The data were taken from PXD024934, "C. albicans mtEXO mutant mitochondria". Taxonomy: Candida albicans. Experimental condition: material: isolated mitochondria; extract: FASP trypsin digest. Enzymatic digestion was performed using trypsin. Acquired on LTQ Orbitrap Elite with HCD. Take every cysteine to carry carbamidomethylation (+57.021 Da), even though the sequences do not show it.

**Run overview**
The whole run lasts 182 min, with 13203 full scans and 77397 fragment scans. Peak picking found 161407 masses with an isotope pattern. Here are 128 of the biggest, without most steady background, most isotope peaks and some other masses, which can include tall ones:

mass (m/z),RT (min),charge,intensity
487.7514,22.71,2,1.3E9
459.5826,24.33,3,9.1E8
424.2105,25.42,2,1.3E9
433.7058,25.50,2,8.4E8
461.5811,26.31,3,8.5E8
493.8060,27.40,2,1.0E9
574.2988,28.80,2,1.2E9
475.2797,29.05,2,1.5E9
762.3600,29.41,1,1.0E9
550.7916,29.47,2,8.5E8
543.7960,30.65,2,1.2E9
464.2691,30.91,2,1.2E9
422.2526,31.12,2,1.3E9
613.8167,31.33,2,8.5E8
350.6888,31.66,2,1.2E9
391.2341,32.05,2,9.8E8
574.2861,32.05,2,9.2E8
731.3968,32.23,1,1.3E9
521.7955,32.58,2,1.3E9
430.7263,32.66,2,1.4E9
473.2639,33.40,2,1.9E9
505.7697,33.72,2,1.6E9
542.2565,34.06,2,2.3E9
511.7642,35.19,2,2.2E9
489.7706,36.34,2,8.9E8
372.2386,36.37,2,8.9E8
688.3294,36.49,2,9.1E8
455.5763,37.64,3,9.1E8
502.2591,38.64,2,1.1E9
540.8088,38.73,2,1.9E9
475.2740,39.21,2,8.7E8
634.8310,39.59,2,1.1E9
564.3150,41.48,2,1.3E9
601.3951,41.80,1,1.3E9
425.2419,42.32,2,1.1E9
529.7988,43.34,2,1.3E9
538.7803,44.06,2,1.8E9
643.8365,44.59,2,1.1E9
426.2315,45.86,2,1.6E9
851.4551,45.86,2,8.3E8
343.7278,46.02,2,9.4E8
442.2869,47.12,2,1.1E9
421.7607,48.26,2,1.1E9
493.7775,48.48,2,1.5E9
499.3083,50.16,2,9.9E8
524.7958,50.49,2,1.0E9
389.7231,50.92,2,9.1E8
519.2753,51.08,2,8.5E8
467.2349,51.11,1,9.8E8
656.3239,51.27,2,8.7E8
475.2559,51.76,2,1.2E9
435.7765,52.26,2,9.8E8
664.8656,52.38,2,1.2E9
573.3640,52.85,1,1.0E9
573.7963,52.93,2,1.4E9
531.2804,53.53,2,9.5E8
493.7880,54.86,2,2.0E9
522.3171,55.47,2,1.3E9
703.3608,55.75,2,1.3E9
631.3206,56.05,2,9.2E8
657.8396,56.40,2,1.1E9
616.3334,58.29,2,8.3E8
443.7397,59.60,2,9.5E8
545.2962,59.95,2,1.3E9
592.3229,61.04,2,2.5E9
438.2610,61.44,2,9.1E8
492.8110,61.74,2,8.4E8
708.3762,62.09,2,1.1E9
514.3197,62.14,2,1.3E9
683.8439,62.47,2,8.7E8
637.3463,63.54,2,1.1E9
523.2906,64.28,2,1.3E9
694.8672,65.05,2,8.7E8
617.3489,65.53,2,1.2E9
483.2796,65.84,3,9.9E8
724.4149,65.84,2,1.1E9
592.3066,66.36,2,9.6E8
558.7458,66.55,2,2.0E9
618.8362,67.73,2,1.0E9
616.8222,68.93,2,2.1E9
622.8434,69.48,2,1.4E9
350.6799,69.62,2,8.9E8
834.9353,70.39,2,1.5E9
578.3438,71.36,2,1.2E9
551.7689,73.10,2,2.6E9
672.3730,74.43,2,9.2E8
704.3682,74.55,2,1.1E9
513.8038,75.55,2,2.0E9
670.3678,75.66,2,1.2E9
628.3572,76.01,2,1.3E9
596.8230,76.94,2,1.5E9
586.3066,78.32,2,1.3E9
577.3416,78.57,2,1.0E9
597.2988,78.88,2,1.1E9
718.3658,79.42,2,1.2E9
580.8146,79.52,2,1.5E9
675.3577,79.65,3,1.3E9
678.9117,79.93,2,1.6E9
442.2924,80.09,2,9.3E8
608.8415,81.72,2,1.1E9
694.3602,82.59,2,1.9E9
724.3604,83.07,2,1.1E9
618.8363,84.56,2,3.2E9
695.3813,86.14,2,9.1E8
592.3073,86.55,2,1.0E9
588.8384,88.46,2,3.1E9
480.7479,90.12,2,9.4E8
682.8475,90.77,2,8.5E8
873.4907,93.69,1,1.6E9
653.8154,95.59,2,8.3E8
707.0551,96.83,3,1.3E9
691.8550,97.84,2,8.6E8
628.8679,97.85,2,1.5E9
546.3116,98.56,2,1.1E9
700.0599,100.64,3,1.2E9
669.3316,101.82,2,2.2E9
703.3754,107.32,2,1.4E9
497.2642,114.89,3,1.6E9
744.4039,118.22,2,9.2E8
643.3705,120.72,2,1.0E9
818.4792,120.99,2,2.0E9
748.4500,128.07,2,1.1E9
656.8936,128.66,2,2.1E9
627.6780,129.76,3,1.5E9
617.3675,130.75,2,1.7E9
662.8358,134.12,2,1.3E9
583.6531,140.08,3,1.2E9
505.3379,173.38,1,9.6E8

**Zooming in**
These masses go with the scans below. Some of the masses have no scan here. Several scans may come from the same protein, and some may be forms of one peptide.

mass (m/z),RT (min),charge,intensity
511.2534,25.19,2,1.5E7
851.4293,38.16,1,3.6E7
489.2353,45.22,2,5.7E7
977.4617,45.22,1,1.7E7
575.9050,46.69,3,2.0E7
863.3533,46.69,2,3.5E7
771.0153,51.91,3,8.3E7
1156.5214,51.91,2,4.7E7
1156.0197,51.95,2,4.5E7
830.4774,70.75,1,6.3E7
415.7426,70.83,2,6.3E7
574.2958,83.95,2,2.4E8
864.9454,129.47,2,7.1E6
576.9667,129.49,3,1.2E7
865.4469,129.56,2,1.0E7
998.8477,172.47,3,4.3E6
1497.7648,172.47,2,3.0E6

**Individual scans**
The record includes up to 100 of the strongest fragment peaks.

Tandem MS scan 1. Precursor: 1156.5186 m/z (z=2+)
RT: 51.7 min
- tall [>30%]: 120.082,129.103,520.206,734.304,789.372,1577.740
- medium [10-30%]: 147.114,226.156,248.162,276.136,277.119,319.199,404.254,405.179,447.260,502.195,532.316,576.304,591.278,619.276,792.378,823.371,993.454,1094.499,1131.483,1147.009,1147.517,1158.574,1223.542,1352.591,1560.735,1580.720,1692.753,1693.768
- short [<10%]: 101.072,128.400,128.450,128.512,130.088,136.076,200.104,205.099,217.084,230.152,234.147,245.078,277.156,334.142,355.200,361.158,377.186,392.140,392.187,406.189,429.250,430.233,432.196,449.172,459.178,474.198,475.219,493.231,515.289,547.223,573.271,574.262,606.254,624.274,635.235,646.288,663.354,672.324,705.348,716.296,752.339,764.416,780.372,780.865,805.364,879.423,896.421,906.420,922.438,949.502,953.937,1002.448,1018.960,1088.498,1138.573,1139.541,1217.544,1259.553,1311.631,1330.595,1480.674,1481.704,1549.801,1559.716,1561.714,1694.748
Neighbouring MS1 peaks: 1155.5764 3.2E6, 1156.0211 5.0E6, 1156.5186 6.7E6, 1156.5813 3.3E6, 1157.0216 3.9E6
Matched peaks: y1 +K at 147.114 | y2 +T at 248.162 | y3 +A at 319.199 | y4 +Q at 447.260 | y5 +E at 576.304 | y6 +E at 705.348 | y7 +S at 792.378 | y8 +N at 906.420 | y9 +S at 993.454 | y10 +T at 1094.499 | y11 +E at 1223.542 | y12 +E at 1352.591 | y13 +K at 1480.674 | y14 +P at 1577.740 | y14++ at 789.372 | y15 +D at 1692.753 | y16++ +V at 896.421 | y17++ +D at 953.937 | b3 +AGF at 276.136 | b4 +E at 405.179 | b5 +D at 520.206 | b6 +V at 619.276 | b7 +D at 734.304 | b10 +PKE at 1088.498 | b11 +E at 1217.544 | y1-H2O at 129.103 | y1-NH3 at 130.088 | y2-H2O at 230.152 | y4-H2O at 429.250 | y4-NH3 at 430.233 | y14-H2O at 1559.716 | y14-H2O++ at 780.372 | y14-NH3++ at 780.865 | b5-H2O at 502.195 | b7-H2O at 716.296 | a2 at 101.072 | a4 at 377.186 | a6 at 591.278 | parent-H2O++ at 1147.009 | parent-NH3++ at 1147.517 | QA internal at 200.104 | GF internal at 205.099 | SE internal at 217.084 | PK internal at 226.156 | ED internal at 245.078 | FE internal at 277.119 | GFE internal at 334.142 | PKE internal at 355.200 | GFED internal at 449.172 | EDVD internal at 459.178 | PKEETS internal at 672.324 | imm. F at 120.082 | y15 M+1 at 1693.768
ID: AGFEDVDPKEETSNSEEQATK at M+1 (firm, 99%)

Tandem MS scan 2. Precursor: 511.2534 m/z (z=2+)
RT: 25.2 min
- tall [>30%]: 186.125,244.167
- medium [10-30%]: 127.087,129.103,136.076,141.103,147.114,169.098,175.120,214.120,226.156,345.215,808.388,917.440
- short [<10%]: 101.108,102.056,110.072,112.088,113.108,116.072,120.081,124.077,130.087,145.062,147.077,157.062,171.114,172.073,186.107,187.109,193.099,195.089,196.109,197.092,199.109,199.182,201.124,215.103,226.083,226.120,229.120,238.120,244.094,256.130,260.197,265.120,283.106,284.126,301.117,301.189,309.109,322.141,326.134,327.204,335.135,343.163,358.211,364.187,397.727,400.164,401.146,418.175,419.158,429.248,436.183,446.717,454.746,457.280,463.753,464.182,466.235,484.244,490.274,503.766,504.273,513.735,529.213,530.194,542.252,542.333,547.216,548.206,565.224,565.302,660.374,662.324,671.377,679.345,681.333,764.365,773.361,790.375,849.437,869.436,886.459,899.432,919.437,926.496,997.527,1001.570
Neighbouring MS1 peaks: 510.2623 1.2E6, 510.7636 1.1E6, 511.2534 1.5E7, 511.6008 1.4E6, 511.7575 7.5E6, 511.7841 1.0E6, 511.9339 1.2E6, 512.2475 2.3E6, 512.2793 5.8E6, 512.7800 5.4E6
Matched peaks: y1 +K at 147.114 | y2 +P at 244.167 | y3 +T at 345.215 | y5 +GY at 565.302 | y6 +N at 679.345 | y7 +E at 808.388 | b2 +NV at 214.120 | b3 +E at 343.163 | y1-H2O at 129.103 | y1-NH3 at 130.087 | y2-H2O at 226.156 | y3-H2O at 327.204 | y4-H2O at 490.274 | y6-NH3 at 662.324 | y7-H2O at 790.375 | b2-H2O at 196.109 | b2-NH3 at 197.092 | b3-NH3 at 326.134 | a2 at 186.125 | TP-CO internal at 171.114 | NG internal at 172.073 | TP internal at 199.109 | VE-CO internal at 201.124 | EN-H2O internal at 226.083 | VE internal at 229.120 | EN internal at 244.094 | YT internal at 265.120 | ENG-H2O internal at 283.106 | ENG internal at 301.117 | GYT internal at 322.141 | NGY internal at 335.135 | NGYT internal at 436.183 | ENGY internal at 464.182 | imm. K at 101.108 | imm. E at 102.056 | imm. Y at 136.076
ID: NVENGYTPK (firm, 99%)

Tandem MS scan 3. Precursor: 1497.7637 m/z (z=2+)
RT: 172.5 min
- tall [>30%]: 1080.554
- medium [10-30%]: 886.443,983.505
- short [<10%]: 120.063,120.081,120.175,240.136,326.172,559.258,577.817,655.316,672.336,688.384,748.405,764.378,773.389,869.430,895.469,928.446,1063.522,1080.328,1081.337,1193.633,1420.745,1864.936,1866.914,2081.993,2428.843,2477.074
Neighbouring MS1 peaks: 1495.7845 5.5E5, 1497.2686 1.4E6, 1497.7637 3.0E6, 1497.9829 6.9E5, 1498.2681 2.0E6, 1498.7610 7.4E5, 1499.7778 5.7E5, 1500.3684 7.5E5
Matched peaks: y7 at 886.443 | y8 +P at 983.505 | y9 +P at 1080.554 | y10 +L at 1193.633 | y12 +NL at 1420.745 | y16 at 1864.936 | y7-NH3 at 869.430 | y9-NH3 at 1063.522 | b3-H2O at 240.136 | b7-H2O at 748.405 | b8-H2O at 895.469 | PAFENL internal at 672.336 | imm. F at 120.081
ID: LGSLFTFFSEPAFENLLPPPPPEQYR at M+1 (tentative, 60%); else another sequence or form (tentative, 40%)

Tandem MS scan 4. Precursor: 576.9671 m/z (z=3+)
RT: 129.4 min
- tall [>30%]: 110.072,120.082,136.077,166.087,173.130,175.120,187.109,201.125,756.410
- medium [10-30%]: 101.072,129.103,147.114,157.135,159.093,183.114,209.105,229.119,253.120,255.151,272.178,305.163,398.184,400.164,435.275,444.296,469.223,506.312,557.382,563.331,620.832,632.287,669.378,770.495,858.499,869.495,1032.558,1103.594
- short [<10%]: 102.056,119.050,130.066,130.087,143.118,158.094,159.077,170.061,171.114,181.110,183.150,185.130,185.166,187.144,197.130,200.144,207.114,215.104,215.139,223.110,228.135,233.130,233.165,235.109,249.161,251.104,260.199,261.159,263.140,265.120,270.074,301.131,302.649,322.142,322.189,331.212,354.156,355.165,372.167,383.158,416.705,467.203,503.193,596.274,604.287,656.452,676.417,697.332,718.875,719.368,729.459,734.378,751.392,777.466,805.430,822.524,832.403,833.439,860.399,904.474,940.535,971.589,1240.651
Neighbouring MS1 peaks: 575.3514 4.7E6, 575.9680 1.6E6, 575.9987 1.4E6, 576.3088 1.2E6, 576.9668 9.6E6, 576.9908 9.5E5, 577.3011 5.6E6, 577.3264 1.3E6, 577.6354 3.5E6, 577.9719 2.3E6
Matched peaks: y1 +R at 175.120 | y2 +F at 322.189 | y3 +L at 435.275 | y4 +A at 506.312 | y5 +Y at 669.378 | y6 +S at 756.410 | y7 +I at 869.495 | y8 +Y at 1032.558 | y9 +A at 1103.594 | y10 +H at 1240.651 | y10++ at 620.832 | b2 +LD at 229.119 | b6 at 697.332 | b7 +Y at 860.399 | y1-NH3 at 158.094 | y2-NH3 at 305.163 | a2 at 201.125 | a7 at 832.403 | AL-CO internal at 157.135 | HA-CO internal at 181.110 | AL internal at 185.130 | AY-CO internal at 207.114 | HA internal at 209.105 | SY-CO internal at 223.110 | AY internal at 235.109 | SY internal at 251.104 | YH internal at 301.131 | SYA internal at 322.142 | YHA internal at 372.167 | PYH internal at 398.184 | PYHA internal at 469.223 | PYHAY internal at 632.287 | imm. H at 110.072 | imm. F at 120.082 | imm. Y at 136.077
ID: LDPYHAYISYALFR (firm, 99%)

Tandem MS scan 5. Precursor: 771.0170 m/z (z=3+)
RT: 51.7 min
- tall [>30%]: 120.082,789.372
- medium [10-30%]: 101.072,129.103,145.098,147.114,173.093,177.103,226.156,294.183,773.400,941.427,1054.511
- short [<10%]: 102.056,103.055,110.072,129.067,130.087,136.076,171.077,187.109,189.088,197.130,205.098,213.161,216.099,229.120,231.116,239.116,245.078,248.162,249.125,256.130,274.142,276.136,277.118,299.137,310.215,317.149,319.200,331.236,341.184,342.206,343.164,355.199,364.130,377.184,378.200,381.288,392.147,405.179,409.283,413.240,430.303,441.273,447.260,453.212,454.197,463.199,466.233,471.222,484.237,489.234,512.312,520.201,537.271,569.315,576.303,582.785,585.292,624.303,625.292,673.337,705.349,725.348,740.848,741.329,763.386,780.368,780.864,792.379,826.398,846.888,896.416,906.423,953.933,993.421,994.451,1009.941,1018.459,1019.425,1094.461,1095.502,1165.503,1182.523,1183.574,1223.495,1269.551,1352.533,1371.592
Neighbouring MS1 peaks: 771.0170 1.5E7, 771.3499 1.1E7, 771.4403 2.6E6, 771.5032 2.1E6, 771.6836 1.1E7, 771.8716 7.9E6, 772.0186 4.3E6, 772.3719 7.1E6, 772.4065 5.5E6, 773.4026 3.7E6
Matched peaks: y1 +K at 147.114 | y2 +T at 248.162 | y3 +A at 319.200 | y4 +Q at 447.260 | y5 +E at 576.303 | y6 +E at 705.349 | y7 +S at 792.379 | y8 +N at 906.423 | y13++ at 740.848 | y14++ +P at 789.372 | y15++ +D at 846.888 | y16++ +V at 896.416 | y17++ +D at 953.933 | y18++ +E at 1018.459 | b2 +AG at 129.067 | b3 +F at 276.136 | b4 +E at 405.179 | y1-H2O at 129.103 | y1-NH3 at 130.087 | y14-H2O++ at 780.368 | y14-NH3++ at 780.864 | y18-NH3++ at 1009.941 | b9-H2O++ at 471.222 | a2 at 101.072 | a4 at 377.184 | AT-CO internal at 145.098 | TS-H2O internal at 171.077 | AT internal at 173.093 | GF-CO internal at 177.103 | TS internal at 189.088 | GF internal at 205.098 | PK internal at 226.156 | ED internal at 245.078 | FE-CO internal at 249.125 | FE internal at 277.118 | DPK internal at 341.184 | PKE internal at 355.199 | FED internal at 392.147 | PKEET internal at 585.292 | imm. E at 102.056 | imm. F at 120.082
ID: AGFEDVDPKEETSNSEEQATK (firm, 99%)

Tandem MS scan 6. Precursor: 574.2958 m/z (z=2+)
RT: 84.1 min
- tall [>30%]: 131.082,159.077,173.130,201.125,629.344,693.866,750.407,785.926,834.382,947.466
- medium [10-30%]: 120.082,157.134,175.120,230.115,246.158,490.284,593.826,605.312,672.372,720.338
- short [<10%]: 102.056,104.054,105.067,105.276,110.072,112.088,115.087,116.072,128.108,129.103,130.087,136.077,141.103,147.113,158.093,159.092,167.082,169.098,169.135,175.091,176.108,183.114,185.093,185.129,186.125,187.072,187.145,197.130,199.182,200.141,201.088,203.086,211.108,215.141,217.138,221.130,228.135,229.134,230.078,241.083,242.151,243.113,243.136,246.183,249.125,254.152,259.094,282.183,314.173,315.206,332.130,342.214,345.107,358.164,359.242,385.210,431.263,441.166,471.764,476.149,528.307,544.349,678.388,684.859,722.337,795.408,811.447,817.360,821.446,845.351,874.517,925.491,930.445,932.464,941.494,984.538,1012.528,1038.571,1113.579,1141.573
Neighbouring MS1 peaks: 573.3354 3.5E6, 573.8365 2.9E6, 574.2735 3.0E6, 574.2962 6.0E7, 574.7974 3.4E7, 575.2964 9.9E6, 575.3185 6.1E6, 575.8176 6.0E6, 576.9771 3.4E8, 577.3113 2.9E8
Matched peaks: y1 +R at 175.120 | y2 +A at 246.158 | y3 +L at 359.242 | y4 +M at 490.284 | y5 +D at 605.312 | y6 +D at 720.338 | y7 +N at 834.382 | y8 +L at 947.466 | b2 +SI at 201.125 | y1-NH3 at 158.093 | y2-NH3 at 229.134 | y3-NH3 at 342.214 | y7-NH3 at 817.360 | y8-NH3 at 930.445 | b2-H2O at 183.114 | a2 at 173.130 | NDD internal at 345.107 | NDDM internal at 476.149 | imm. M at 104.054 | imm. R-NH3 at 112.088
ID: SILNDDMLAR (firm, 99%)

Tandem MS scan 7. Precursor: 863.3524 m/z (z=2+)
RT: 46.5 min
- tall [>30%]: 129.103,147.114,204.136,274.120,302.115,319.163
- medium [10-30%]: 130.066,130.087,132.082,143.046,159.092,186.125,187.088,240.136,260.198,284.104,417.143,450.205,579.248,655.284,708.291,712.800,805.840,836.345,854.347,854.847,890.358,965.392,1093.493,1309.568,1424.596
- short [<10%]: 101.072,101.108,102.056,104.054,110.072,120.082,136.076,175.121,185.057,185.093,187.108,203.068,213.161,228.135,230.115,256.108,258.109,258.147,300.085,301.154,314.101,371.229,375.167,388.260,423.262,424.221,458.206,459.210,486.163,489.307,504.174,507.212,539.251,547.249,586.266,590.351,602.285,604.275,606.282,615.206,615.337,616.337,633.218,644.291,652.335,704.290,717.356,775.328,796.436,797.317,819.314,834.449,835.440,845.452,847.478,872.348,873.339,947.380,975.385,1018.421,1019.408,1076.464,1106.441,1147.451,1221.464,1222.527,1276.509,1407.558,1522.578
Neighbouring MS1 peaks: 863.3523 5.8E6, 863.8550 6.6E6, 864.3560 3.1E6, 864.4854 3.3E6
Matched peaks: y1 +K at 147.114 | y2 +G at 204.136 | y3 +D at 319.163 | y4 +M at 450.205 | y5 +E at 579.248 | y6 +E at 708.291 | y7 +Q at 836.345 | y8 +E at 965.392 | y9 +K at 1093.493 | y9++ at 547.249 | y10 +E at 1222.527 | y11 +S at 1309.568 | y11++ at 655.284 | y12 +D at 1424.596 | y12++ at 712.800 | y13++ +W at 805.840 | b2 +DW at 302.115 | b3 +D at 417.143 | b4 +S at 504.174 | b5 +E at 633.218 | b7 +KE at 890.358 | b8 +Q at 1018.421 | b9 +E at 1147.451 | b10 +E at 1276.509 | b11 +M at 1407.558 | b12 +D at 1522.578 | y1-H2O at 129.103 | y1-NH3 at 130.087 | y2-H2O at 186.125 | y2-NH3 at 187.108 | y3-H2O at 301.154 | y8-H2O at 947.380 | y9-NH3 at 1076.464 | y12-NH3++ at 704.290 | b2-H2O at 284.104 | b4-H2O at 486.163 | b5-H2O at 615.206 | b7-H2O at 872.348 | b7-NH3 at 873.339 | a2 at 274.120 | parent-H2O++ at 854.347 | parent-NH3++ at 854.847 | DS-H2O internal at 185.057 | DS internal at 203.068 | EQ-CO internal at 230.115 | EK-H2O internal at 240.136 | EQ internal at 258.109 | EK internal at 258.147 | imm. Q at 101.072 | imm. K at 101.108 | imm. E at 102.056 | imm. M at 104.054 | imm. W at 159.092
ID: DWDSEKEQEEMDGK (firm, 99%)

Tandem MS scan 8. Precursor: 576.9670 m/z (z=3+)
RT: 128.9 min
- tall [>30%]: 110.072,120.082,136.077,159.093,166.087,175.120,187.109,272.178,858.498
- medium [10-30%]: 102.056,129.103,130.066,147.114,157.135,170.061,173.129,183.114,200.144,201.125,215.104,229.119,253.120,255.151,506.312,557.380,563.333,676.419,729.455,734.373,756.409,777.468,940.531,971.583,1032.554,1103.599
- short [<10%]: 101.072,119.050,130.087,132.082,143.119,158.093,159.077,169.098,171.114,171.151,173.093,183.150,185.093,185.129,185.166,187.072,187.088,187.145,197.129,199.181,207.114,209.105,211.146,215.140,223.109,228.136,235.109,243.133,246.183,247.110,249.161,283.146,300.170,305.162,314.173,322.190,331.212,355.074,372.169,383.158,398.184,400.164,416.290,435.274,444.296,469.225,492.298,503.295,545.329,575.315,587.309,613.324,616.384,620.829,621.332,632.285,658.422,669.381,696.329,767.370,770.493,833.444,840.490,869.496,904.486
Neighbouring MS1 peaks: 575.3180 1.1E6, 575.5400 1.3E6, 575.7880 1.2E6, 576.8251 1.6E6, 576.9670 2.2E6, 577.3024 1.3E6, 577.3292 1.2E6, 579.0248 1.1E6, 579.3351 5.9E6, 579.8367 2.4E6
Same precursor as scan 4. Recurring here: that scan's y3, y4, y5, y6, y7, y8, y9 and y10++.
Matched peaks: y1 +R at 175.120 | y2 +F at 322.190 | y3 +L at 435.274 | y4 +A at 506.312 | y5 +Y at 669.381 | y6 +S at 756.409 | y7 +I at 869.496 | y8 +Y at 1032.554 | y9 +A at 1103.599 | y10++ +H at 620.829 | b2 +LD at 229.119 | y1-NH3 at 158.093 | y2-NH3 at 305.162 | a2 at 201.125 | YHA internal at 372.169 | PYH internal at 398.184 | PYHA internal at 469.225 | PYHAY internal at 632.285 | imm. H at 110.072 | imm. F at 120.082 | imm. Y at 136.077 | y10++ M+1 at 621.332
ID: LDPYHAYISYALFR (firm, 99%)

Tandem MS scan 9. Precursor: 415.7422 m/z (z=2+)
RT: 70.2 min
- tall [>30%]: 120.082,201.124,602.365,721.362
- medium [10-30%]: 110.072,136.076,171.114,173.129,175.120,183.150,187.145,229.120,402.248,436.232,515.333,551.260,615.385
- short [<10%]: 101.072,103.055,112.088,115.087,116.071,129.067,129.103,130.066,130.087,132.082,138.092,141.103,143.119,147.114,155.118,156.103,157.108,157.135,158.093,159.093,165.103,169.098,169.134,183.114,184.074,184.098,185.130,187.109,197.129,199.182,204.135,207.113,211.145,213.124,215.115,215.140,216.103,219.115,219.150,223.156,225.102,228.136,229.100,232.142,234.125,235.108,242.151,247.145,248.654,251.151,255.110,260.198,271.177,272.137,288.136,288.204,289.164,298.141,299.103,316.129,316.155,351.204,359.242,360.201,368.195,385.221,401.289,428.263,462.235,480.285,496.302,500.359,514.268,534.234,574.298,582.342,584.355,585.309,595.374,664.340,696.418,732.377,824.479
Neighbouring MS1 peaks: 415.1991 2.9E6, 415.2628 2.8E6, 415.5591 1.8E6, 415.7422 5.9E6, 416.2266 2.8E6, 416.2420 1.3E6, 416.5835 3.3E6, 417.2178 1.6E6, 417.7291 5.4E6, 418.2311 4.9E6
Matched peaks: y1 +R at 175.120 | y2 +N at 289.164 | y3 +L at 402.248 | y4 +L at 515.333 | y5 +S at 602.365 | b2 +DL at 229.120 | b3 +S at 316.155 | y1-H2O at 157.108 | y1-NH3 at 158.093 | y2-NH3 at 272.137 | y3-NH3 at 385.221 | y5-H2O at 584.355 | b3-H2O at 298.141 | a2 at 201.124 | imm. R-NH3 at 112.088
ID: DLSLLNR (good, 95%)
Apparently also in the isolation window: VFAYFGK, charge 2, m/z 416.23; its peaks: y1 at 147.114 | y2 at 204.135 | b2 at 247.145 | y3 at 351.204 | y4 at 514.268 | y5 at 585.309 | y6 at 732.377

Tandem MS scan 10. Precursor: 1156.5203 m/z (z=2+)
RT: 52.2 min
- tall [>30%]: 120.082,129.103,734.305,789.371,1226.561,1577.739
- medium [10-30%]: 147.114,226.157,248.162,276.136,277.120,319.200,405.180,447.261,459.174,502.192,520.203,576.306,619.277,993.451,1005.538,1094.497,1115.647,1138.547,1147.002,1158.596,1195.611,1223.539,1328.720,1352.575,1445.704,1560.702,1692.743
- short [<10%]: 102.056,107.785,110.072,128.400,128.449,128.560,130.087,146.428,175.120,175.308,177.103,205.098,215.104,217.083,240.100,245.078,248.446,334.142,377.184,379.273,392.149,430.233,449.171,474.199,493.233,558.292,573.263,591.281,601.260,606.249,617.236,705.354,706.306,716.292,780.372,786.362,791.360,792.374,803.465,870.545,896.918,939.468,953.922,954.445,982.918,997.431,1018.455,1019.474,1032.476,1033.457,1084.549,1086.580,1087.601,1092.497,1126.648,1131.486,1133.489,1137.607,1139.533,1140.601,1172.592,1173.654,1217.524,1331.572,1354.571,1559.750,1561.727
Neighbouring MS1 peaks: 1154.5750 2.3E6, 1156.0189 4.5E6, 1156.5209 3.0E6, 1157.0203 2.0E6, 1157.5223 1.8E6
Matched peaks: y1 +K at 147.114 | y2 +T at 248.162 | y3 +A at 319.200 | y4 +Q at 447.261 | y5 +E at 576.306 | y6 +E at 705.354 | y7 +S at 792.374 | y9 +SN at 993.451 | y10 +T at 1094.497 | y11 +E at 1223.539 | y12 +E at 1352.575 | y14 +PK at 1577.739 | y14++ at 789.371 | y15 +D at 1692.743 | y17++ +DV at 953.922 | y18++ +E at 1018.455 | b3 +AGF at 276.136 | b4 +E at 405.180 | b5 +D at 520.203 | b6 +V at 619.277 | b7 +D at 734.305 | b11 at 1217.524 | y1-H2O at 129.103 | y1-NH3 at 130.087 | y4-NH3 at 430.233 | y5-H2O at 558.292 | y14-H2O at 1559.750 | y14-NH3 at 1560.702 | y14-H2O++ at 780.372 | b5-H2O at 502.192 | b6-H2O at 601.260 | b7-H2O at 716.292 | a4 at 377.184 | a6 at 591.281 | a7 at 706.306 | parent-H2O++ at 1147.002 | GF-CO internal at 177.103 | GF internal at 205.098 | DV internal at 215.104 | SE internal at 217.083 | PK internal at 226.157 | ED internal at 245.078 | FE internal at 277.120 | GFE internal at 334.142 | FED internal at 392.149 | GFED internal at 449.171 | EDVD internal at 459.174 | imm. E at 102.056 | imm. F at 120.082
ID: AGFEDVDPKEETSNSEEQATK at M+1 (firm, 99%)

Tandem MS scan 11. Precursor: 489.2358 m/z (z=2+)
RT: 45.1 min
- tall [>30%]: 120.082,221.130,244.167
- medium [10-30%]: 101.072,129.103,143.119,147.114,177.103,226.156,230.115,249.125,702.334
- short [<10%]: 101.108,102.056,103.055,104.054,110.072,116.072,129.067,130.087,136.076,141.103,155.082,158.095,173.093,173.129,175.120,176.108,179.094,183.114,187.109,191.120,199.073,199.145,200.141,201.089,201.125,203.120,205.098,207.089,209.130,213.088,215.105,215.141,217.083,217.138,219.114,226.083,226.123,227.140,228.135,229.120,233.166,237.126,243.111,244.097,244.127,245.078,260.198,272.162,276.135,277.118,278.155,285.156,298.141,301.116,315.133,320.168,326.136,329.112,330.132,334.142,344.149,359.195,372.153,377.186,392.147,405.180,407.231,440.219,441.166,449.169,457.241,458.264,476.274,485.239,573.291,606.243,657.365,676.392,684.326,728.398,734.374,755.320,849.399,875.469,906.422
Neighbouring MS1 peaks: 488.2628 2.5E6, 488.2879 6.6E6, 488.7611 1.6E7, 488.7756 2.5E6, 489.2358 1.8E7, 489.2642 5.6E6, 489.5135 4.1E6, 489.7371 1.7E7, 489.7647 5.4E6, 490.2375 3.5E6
Relative to scan 5, the neutral mass is about 1333.57 Da lighter. Recurring here: scan 5's b2, b3, b4 and y1.
Matched peaks: y1 +K at 147.114 | y2 +P at 244.167 | y3 +D at 359.195 | y4 +V at 458.264 | y5 +D at 573.291 | y6 +E at 702.334 | y7 +F at 849.399 | y8 +G at 906.422 | b2 +AG at 129.067 | b3 +F at 276.135 | b4 +E at 405.180 | y1-H2O at 129.103 | y1-NH3 at 130.087 | y2-H2O at 226.156 | y2-NH3 at 227.140 | y6-H2O at 684.326 | a2 at 101.072 | a4 at 377.186 | GF-CO internal at 177.103 | DV-CO internal at 187.109 | GF internal at 205.098 | DP internal at 213.088 | DV internal at 215.105 | ED-CO internal at 217.083 | ED internal at 245.078 | FE-CO internal at 249.125 | FE internal at 277.118 | EDV-H2O internal at 326.136 | DVD internal at 330.132 | GFE internal at 334.142 | EDV internal at 344.149 | FED internal at 392.147 | GFED internal at 449.169 | imm. K at 101.108 | imm. E at 102.056 | imm. F at 120.082
ID: AGFEDVDPK (firm, 99%)

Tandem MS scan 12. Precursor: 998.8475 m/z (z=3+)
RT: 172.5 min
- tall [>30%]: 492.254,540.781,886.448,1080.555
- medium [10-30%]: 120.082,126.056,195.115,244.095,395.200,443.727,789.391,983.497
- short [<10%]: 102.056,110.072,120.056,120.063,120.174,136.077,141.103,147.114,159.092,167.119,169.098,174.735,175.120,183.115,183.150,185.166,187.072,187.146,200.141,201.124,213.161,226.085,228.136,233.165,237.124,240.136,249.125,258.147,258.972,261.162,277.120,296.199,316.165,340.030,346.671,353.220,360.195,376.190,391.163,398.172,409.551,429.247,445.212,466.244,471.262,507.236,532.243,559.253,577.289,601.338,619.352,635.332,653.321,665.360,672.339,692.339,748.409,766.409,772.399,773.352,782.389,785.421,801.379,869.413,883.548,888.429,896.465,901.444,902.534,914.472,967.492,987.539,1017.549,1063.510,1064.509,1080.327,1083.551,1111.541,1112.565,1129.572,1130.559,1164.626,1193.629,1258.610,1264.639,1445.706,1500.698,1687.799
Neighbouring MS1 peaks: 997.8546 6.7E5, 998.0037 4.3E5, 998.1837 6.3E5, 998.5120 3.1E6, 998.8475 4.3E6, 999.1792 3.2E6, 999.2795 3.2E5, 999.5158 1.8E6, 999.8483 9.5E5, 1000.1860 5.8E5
Matched peaks: y1 +R at 175.120 | y3 +QY at 466.244 | y5 +PE at 692.339 | y5++ at 346.671 | y6 +P at 789.391 | y6++ at 395.200 | y7 +P at 886.448 | y7++ at 443.727 | y8 +P at 983.497 | y8++ at 492.254 | y9 +P at 1080.555 | y9++ at 540.781 | y10 +L at 1193.629 | b3 +LGS at 258.147 | b6 +LFT at 619.352 | b7 +F at 766.409 | b10 +FSE at 1129.572 | b15 at 1687.799 | y7-NH3 at 869.413 | b3-H2O at 240.136 | b4-H2O at 353.220 | b6-H2O at 601.338 | b7-H2O at 748.409 | b10-H2O at 1111.541 | PA-CO internal at 141.103 | PP-CO internal at 167.119 | PA internal at 169.098 | SL-H2O internal at 183.115 | PP internal at 195.115 | NL-CO internal at 200.141 | SL internal at 201.124 | EN-H2O internal at 226.085 | NL internal at 228.136 | LF-CO internal at 233.165 | EN internal at 244.095 | FT internal at 249.125 | LF internal at 261.162 | FE internal at 277.120 | PAF internal at 316.165 | FEN internal at 391.163 | EPAF internal at 445.212 | PAFEN internal at 559.253 | PAFENL internal at 672.339 | imm. E at 102.056 | imm. F at 120.082 | imm. Y at 136.077
ID: LGSLFTFFSEPAFENLLPPPPPEQYR at M+1 (good, 95%)

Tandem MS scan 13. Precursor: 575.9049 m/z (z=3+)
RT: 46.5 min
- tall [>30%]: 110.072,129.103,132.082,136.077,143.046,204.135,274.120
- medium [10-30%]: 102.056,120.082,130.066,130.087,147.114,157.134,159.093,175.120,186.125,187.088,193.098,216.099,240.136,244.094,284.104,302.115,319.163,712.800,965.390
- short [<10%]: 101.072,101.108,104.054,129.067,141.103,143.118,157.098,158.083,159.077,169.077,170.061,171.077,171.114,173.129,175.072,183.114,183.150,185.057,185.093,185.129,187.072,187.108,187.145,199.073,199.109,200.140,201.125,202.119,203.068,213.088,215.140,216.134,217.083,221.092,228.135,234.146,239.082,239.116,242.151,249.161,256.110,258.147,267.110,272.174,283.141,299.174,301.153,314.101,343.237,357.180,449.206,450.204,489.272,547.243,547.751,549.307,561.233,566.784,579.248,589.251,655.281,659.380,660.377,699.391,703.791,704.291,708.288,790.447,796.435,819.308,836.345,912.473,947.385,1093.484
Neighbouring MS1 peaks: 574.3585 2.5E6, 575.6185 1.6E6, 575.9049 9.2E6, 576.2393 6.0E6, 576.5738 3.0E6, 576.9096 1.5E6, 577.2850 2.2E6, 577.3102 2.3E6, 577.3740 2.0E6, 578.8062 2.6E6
Same neutral mass as scan 7, at another charge and at about the same time. The peaks in common include that scan's y5, y6, y7, y8, y9, y9++, y11++ and y12++.
Matched peaks: y1 +K at 147.114 | y2 +G at 204.135 | y3 +D at 319.163 | y4 +M at 450.204 | y5 +E at 579.248 | y6 +E at 708.288 | y7 +Q at 836.345 | y8 +E at 965.390 | y9 +K at 1093.484 | y9++ at 547.243 | y11++ +SE at 655.281 | y12++ +D at 712.800 | b2 +DW at 302.115 | y1-H2O at 129.103 | y1-NH3 at 130.087 | y2-H2O at 186.125 | y2-NH3 at 187.108 | y3-H2O at 301.153 | y5-H2O at 561.233 | y7-NH3 at 819.308 | y8-H2O at 947.385 | y12-H2O++ at 703.791 | y12-NH3++ at 704.291 | b2-H2O at 284.104 | a2 at 274.120 | imm. Q at 101.072 | imm. K at 101.108 | imm. E at 102.056 | imm. M at 104.054 | imm. W at 159.093
ID: DWDSEKEQEEMDGK (firm, 99%)

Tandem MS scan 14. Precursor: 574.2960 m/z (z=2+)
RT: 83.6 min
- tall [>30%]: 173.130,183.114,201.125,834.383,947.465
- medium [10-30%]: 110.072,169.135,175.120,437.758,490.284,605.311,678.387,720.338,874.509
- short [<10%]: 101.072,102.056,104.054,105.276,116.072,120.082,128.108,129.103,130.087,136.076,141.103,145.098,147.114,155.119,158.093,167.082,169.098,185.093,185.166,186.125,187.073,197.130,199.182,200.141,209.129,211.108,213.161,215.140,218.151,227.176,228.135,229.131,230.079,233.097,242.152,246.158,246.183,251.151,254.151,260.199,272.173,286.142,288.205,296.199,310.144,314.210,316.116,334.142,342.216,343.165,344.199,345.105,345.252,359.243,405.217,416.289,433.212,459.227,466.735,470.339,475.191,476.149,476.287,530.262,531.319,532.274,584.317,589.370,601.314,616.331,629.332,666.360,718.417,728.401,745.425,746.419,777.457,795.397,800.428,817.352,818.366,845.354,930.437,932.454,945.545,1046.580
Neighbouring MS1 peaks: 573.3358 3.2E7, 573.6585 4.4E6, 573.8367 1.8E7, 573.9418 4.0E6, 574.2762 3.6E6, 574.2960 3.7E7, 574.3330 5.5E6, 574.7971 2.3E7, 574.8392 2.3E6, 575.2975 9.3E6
The same precursor as scan 6. Shared peaks include that scan's y1, y2, y3, y4, y5, y6, y7 and y8.
Matched peaks: y1 +R at 175.120 | y2 +A at 246.158 | y3 +L at 359.243 | y4 +M at 490.284 | y5 +D at 605.311 | y6 +D at 720.338 | y7 +N at 834.383 | y8 +L at 947.465 | b2 +SI at 201.125 | b3 +L at 314.210 | y1-NH3 at 158.093 | y2-NH3 at 229.131 | y3-NH3 at 342.216 | y7-NH3 at 817.352 | y8-NH3 at 930.437 | b2-H2O at 183.114 | b3-H2O at 296.199 | a2 at 173.130 | IL-CO internal at 199.182 | LN-CO internal at 200.141 | IL internal at 227.176 | LN internal at 228.135 | ND internal at 230.079 | LND internal at 343.165 | NDD internal at 345.105 | DDML internal at 475.191 | NDDM internal at 476.149 | imm. M at 104.054
ID: SILNDDMLAR (firm, 99%)
Apparently also in the isolation window: VTAPVFDAVVK, charge 2, m/z 573.34; its peaks: y1 at 147.114 | y2 at 246.183 | y3 at 345.252 | y4 at 416.289 | y5 at 531.319 | y6 at 678.387 | y7 at 777.457 | y8 at 874.509 | y9 at 945.545

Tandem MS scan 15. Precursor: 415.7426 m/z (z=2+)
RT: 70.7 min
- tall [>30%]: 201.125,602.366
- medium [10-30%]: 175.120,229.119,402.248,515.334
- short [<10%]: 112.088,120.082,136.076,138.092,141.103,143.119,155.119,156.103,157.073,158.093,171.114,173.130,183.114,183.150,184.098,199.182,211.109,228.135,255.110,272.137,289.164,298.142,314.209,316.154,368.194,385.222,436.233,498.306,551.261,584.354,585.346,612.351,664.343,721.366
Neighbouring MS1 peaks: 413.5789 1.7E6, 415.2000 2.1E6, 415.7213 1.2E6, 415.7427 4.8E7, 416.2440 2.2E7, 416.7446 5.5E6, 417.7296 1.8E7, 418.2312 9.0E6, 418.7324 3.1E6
Same precursor as scan 9. Shared peaks include scan 9's b2, b3, y1, y2, y3, y4 and y5.
Matched peaks: y1 +R at 175.120 | y2 +N at 289.164 | y3 +L at 402.248 | y4 +L at 515.334 | y5 +S at 602.366 | b2 +DL at 229.119 | b3 +S at 316.154 | y1-NH3 at 158.093 | y2-NH3 at 272.137 | y3-NH3 at 385.222 | y4-NH3 at 498.306 | y5-H2O at 584.354 | b2-H2O at 211.109 | b3-H2O at 298.142 | a2 at 201.125 | LN internal at 228.135 | LSL internal at 314.209 | imm. R-NH3 at 112.088
ID: DLSLLNR (firm, 99%)

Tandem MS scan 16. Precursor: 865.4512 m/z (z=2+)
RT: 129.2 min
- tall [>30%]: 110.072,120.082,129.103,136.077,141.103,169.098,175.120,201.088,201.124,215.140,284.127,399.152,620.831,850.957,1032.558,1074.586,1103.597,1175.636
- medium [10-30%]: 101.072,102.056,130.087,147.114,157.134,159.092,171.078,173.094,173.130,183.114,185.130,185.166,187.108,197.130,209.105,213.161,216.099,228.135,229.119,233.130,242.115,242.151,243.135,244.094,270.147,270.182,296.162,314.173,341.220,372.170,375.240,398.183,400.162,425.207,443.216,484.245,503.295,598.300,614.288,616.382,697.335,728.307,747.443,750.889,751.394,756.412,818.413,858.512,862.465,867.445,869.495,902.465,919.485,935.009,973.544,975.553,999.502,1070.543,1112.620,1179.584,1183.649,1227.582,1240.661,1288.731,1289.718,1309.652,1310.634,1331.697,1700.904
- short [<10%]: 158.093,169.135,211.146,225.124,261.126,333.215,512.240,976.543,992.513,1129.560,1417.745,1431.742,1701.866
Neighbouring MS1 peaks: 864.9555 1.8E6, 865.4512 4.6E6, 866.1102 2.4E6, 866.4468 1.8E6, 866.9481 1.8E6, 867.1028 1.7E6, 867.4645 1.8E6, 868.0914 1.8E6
Matched peaks: y1 +R at 175.120 | y6 at 756.412 | y7 +I at 869.495 | y8 +Y at 1032.558 | y9 +A at 1103.597 | y10 +H at 1240.661 | y10++ at 620.831 | y12++ +PY at 750.889 | b2 +LD at 229.119 | b6 at 697.335 | y1-NH3 at 158.093 | a2 at 201.124 | YHA internal at 372.170 | PYH internal at 398.183 | imm. H at 110.072 | imm. F at 120.082 | imm. Y at 136.077 | y12++ M+1 at 751.394
ID: LDPYHAYISYALFR at M+1 (firm, 99%)

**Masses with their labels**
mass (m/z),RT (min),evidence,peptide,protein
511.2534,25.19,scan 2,NVENGYTPK,TIM50
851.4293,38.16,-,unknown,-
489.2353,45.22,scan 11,AGFEDVDPK,TIM50
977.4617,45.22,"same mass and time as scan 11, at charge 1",AGFEDVDPK,TIM50
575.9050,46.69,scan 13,DWDSEKEQEEMDGK,TIM50
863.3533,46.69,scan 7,DWDSEKEQEEMDGK,TIM50
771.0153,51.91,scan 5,AGFEDVDPKEETSNSEEQATK,TIM50
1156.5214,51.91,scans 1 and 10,AGFEDVDPKEETSNSEEQATK at M+1,TIM50
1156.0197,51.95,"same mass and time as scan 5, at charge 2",AGFEDVDPKEETSNSEEQATK,TIM50
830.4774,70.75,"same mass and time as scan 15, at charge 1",DLSLLNR,TIM50
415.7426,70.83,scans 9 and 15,DLSLLNR,TIM50
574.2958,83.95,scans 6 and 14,SILNDDMLAR,TIM50
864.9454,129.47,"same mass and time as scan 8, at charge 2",LDPYHAYISYALFR,TIM50
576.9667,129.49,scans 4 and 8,LDPYHAYISYALFR,TIM50
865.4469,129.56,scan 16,LDPYHAYISYALFR at M+1,TIM50
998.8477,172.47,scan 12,LGSLFTFFSEPAFENLLPPPPPEQYR at M+1,TIM50
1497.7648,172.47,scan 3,LGSLFTFFSEPAFENLLPPPPPEQYR at M+1 (uncertain),"TIM50, if the peptide is right"

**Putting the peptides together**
- Scans 1, 2, 4, 5, 6, 7, 8, 9, 10, 11, 12, 13, 14, 15 and 16: 8 peptides of Mitochondrial import inner membrane translocase subunit TIM50 (TIM50, Q59W44). These scans cover residues 56-86, 128-150, 160-185, 248-261 and 274-280 of its 469 residues. Scan 3 may belong here too.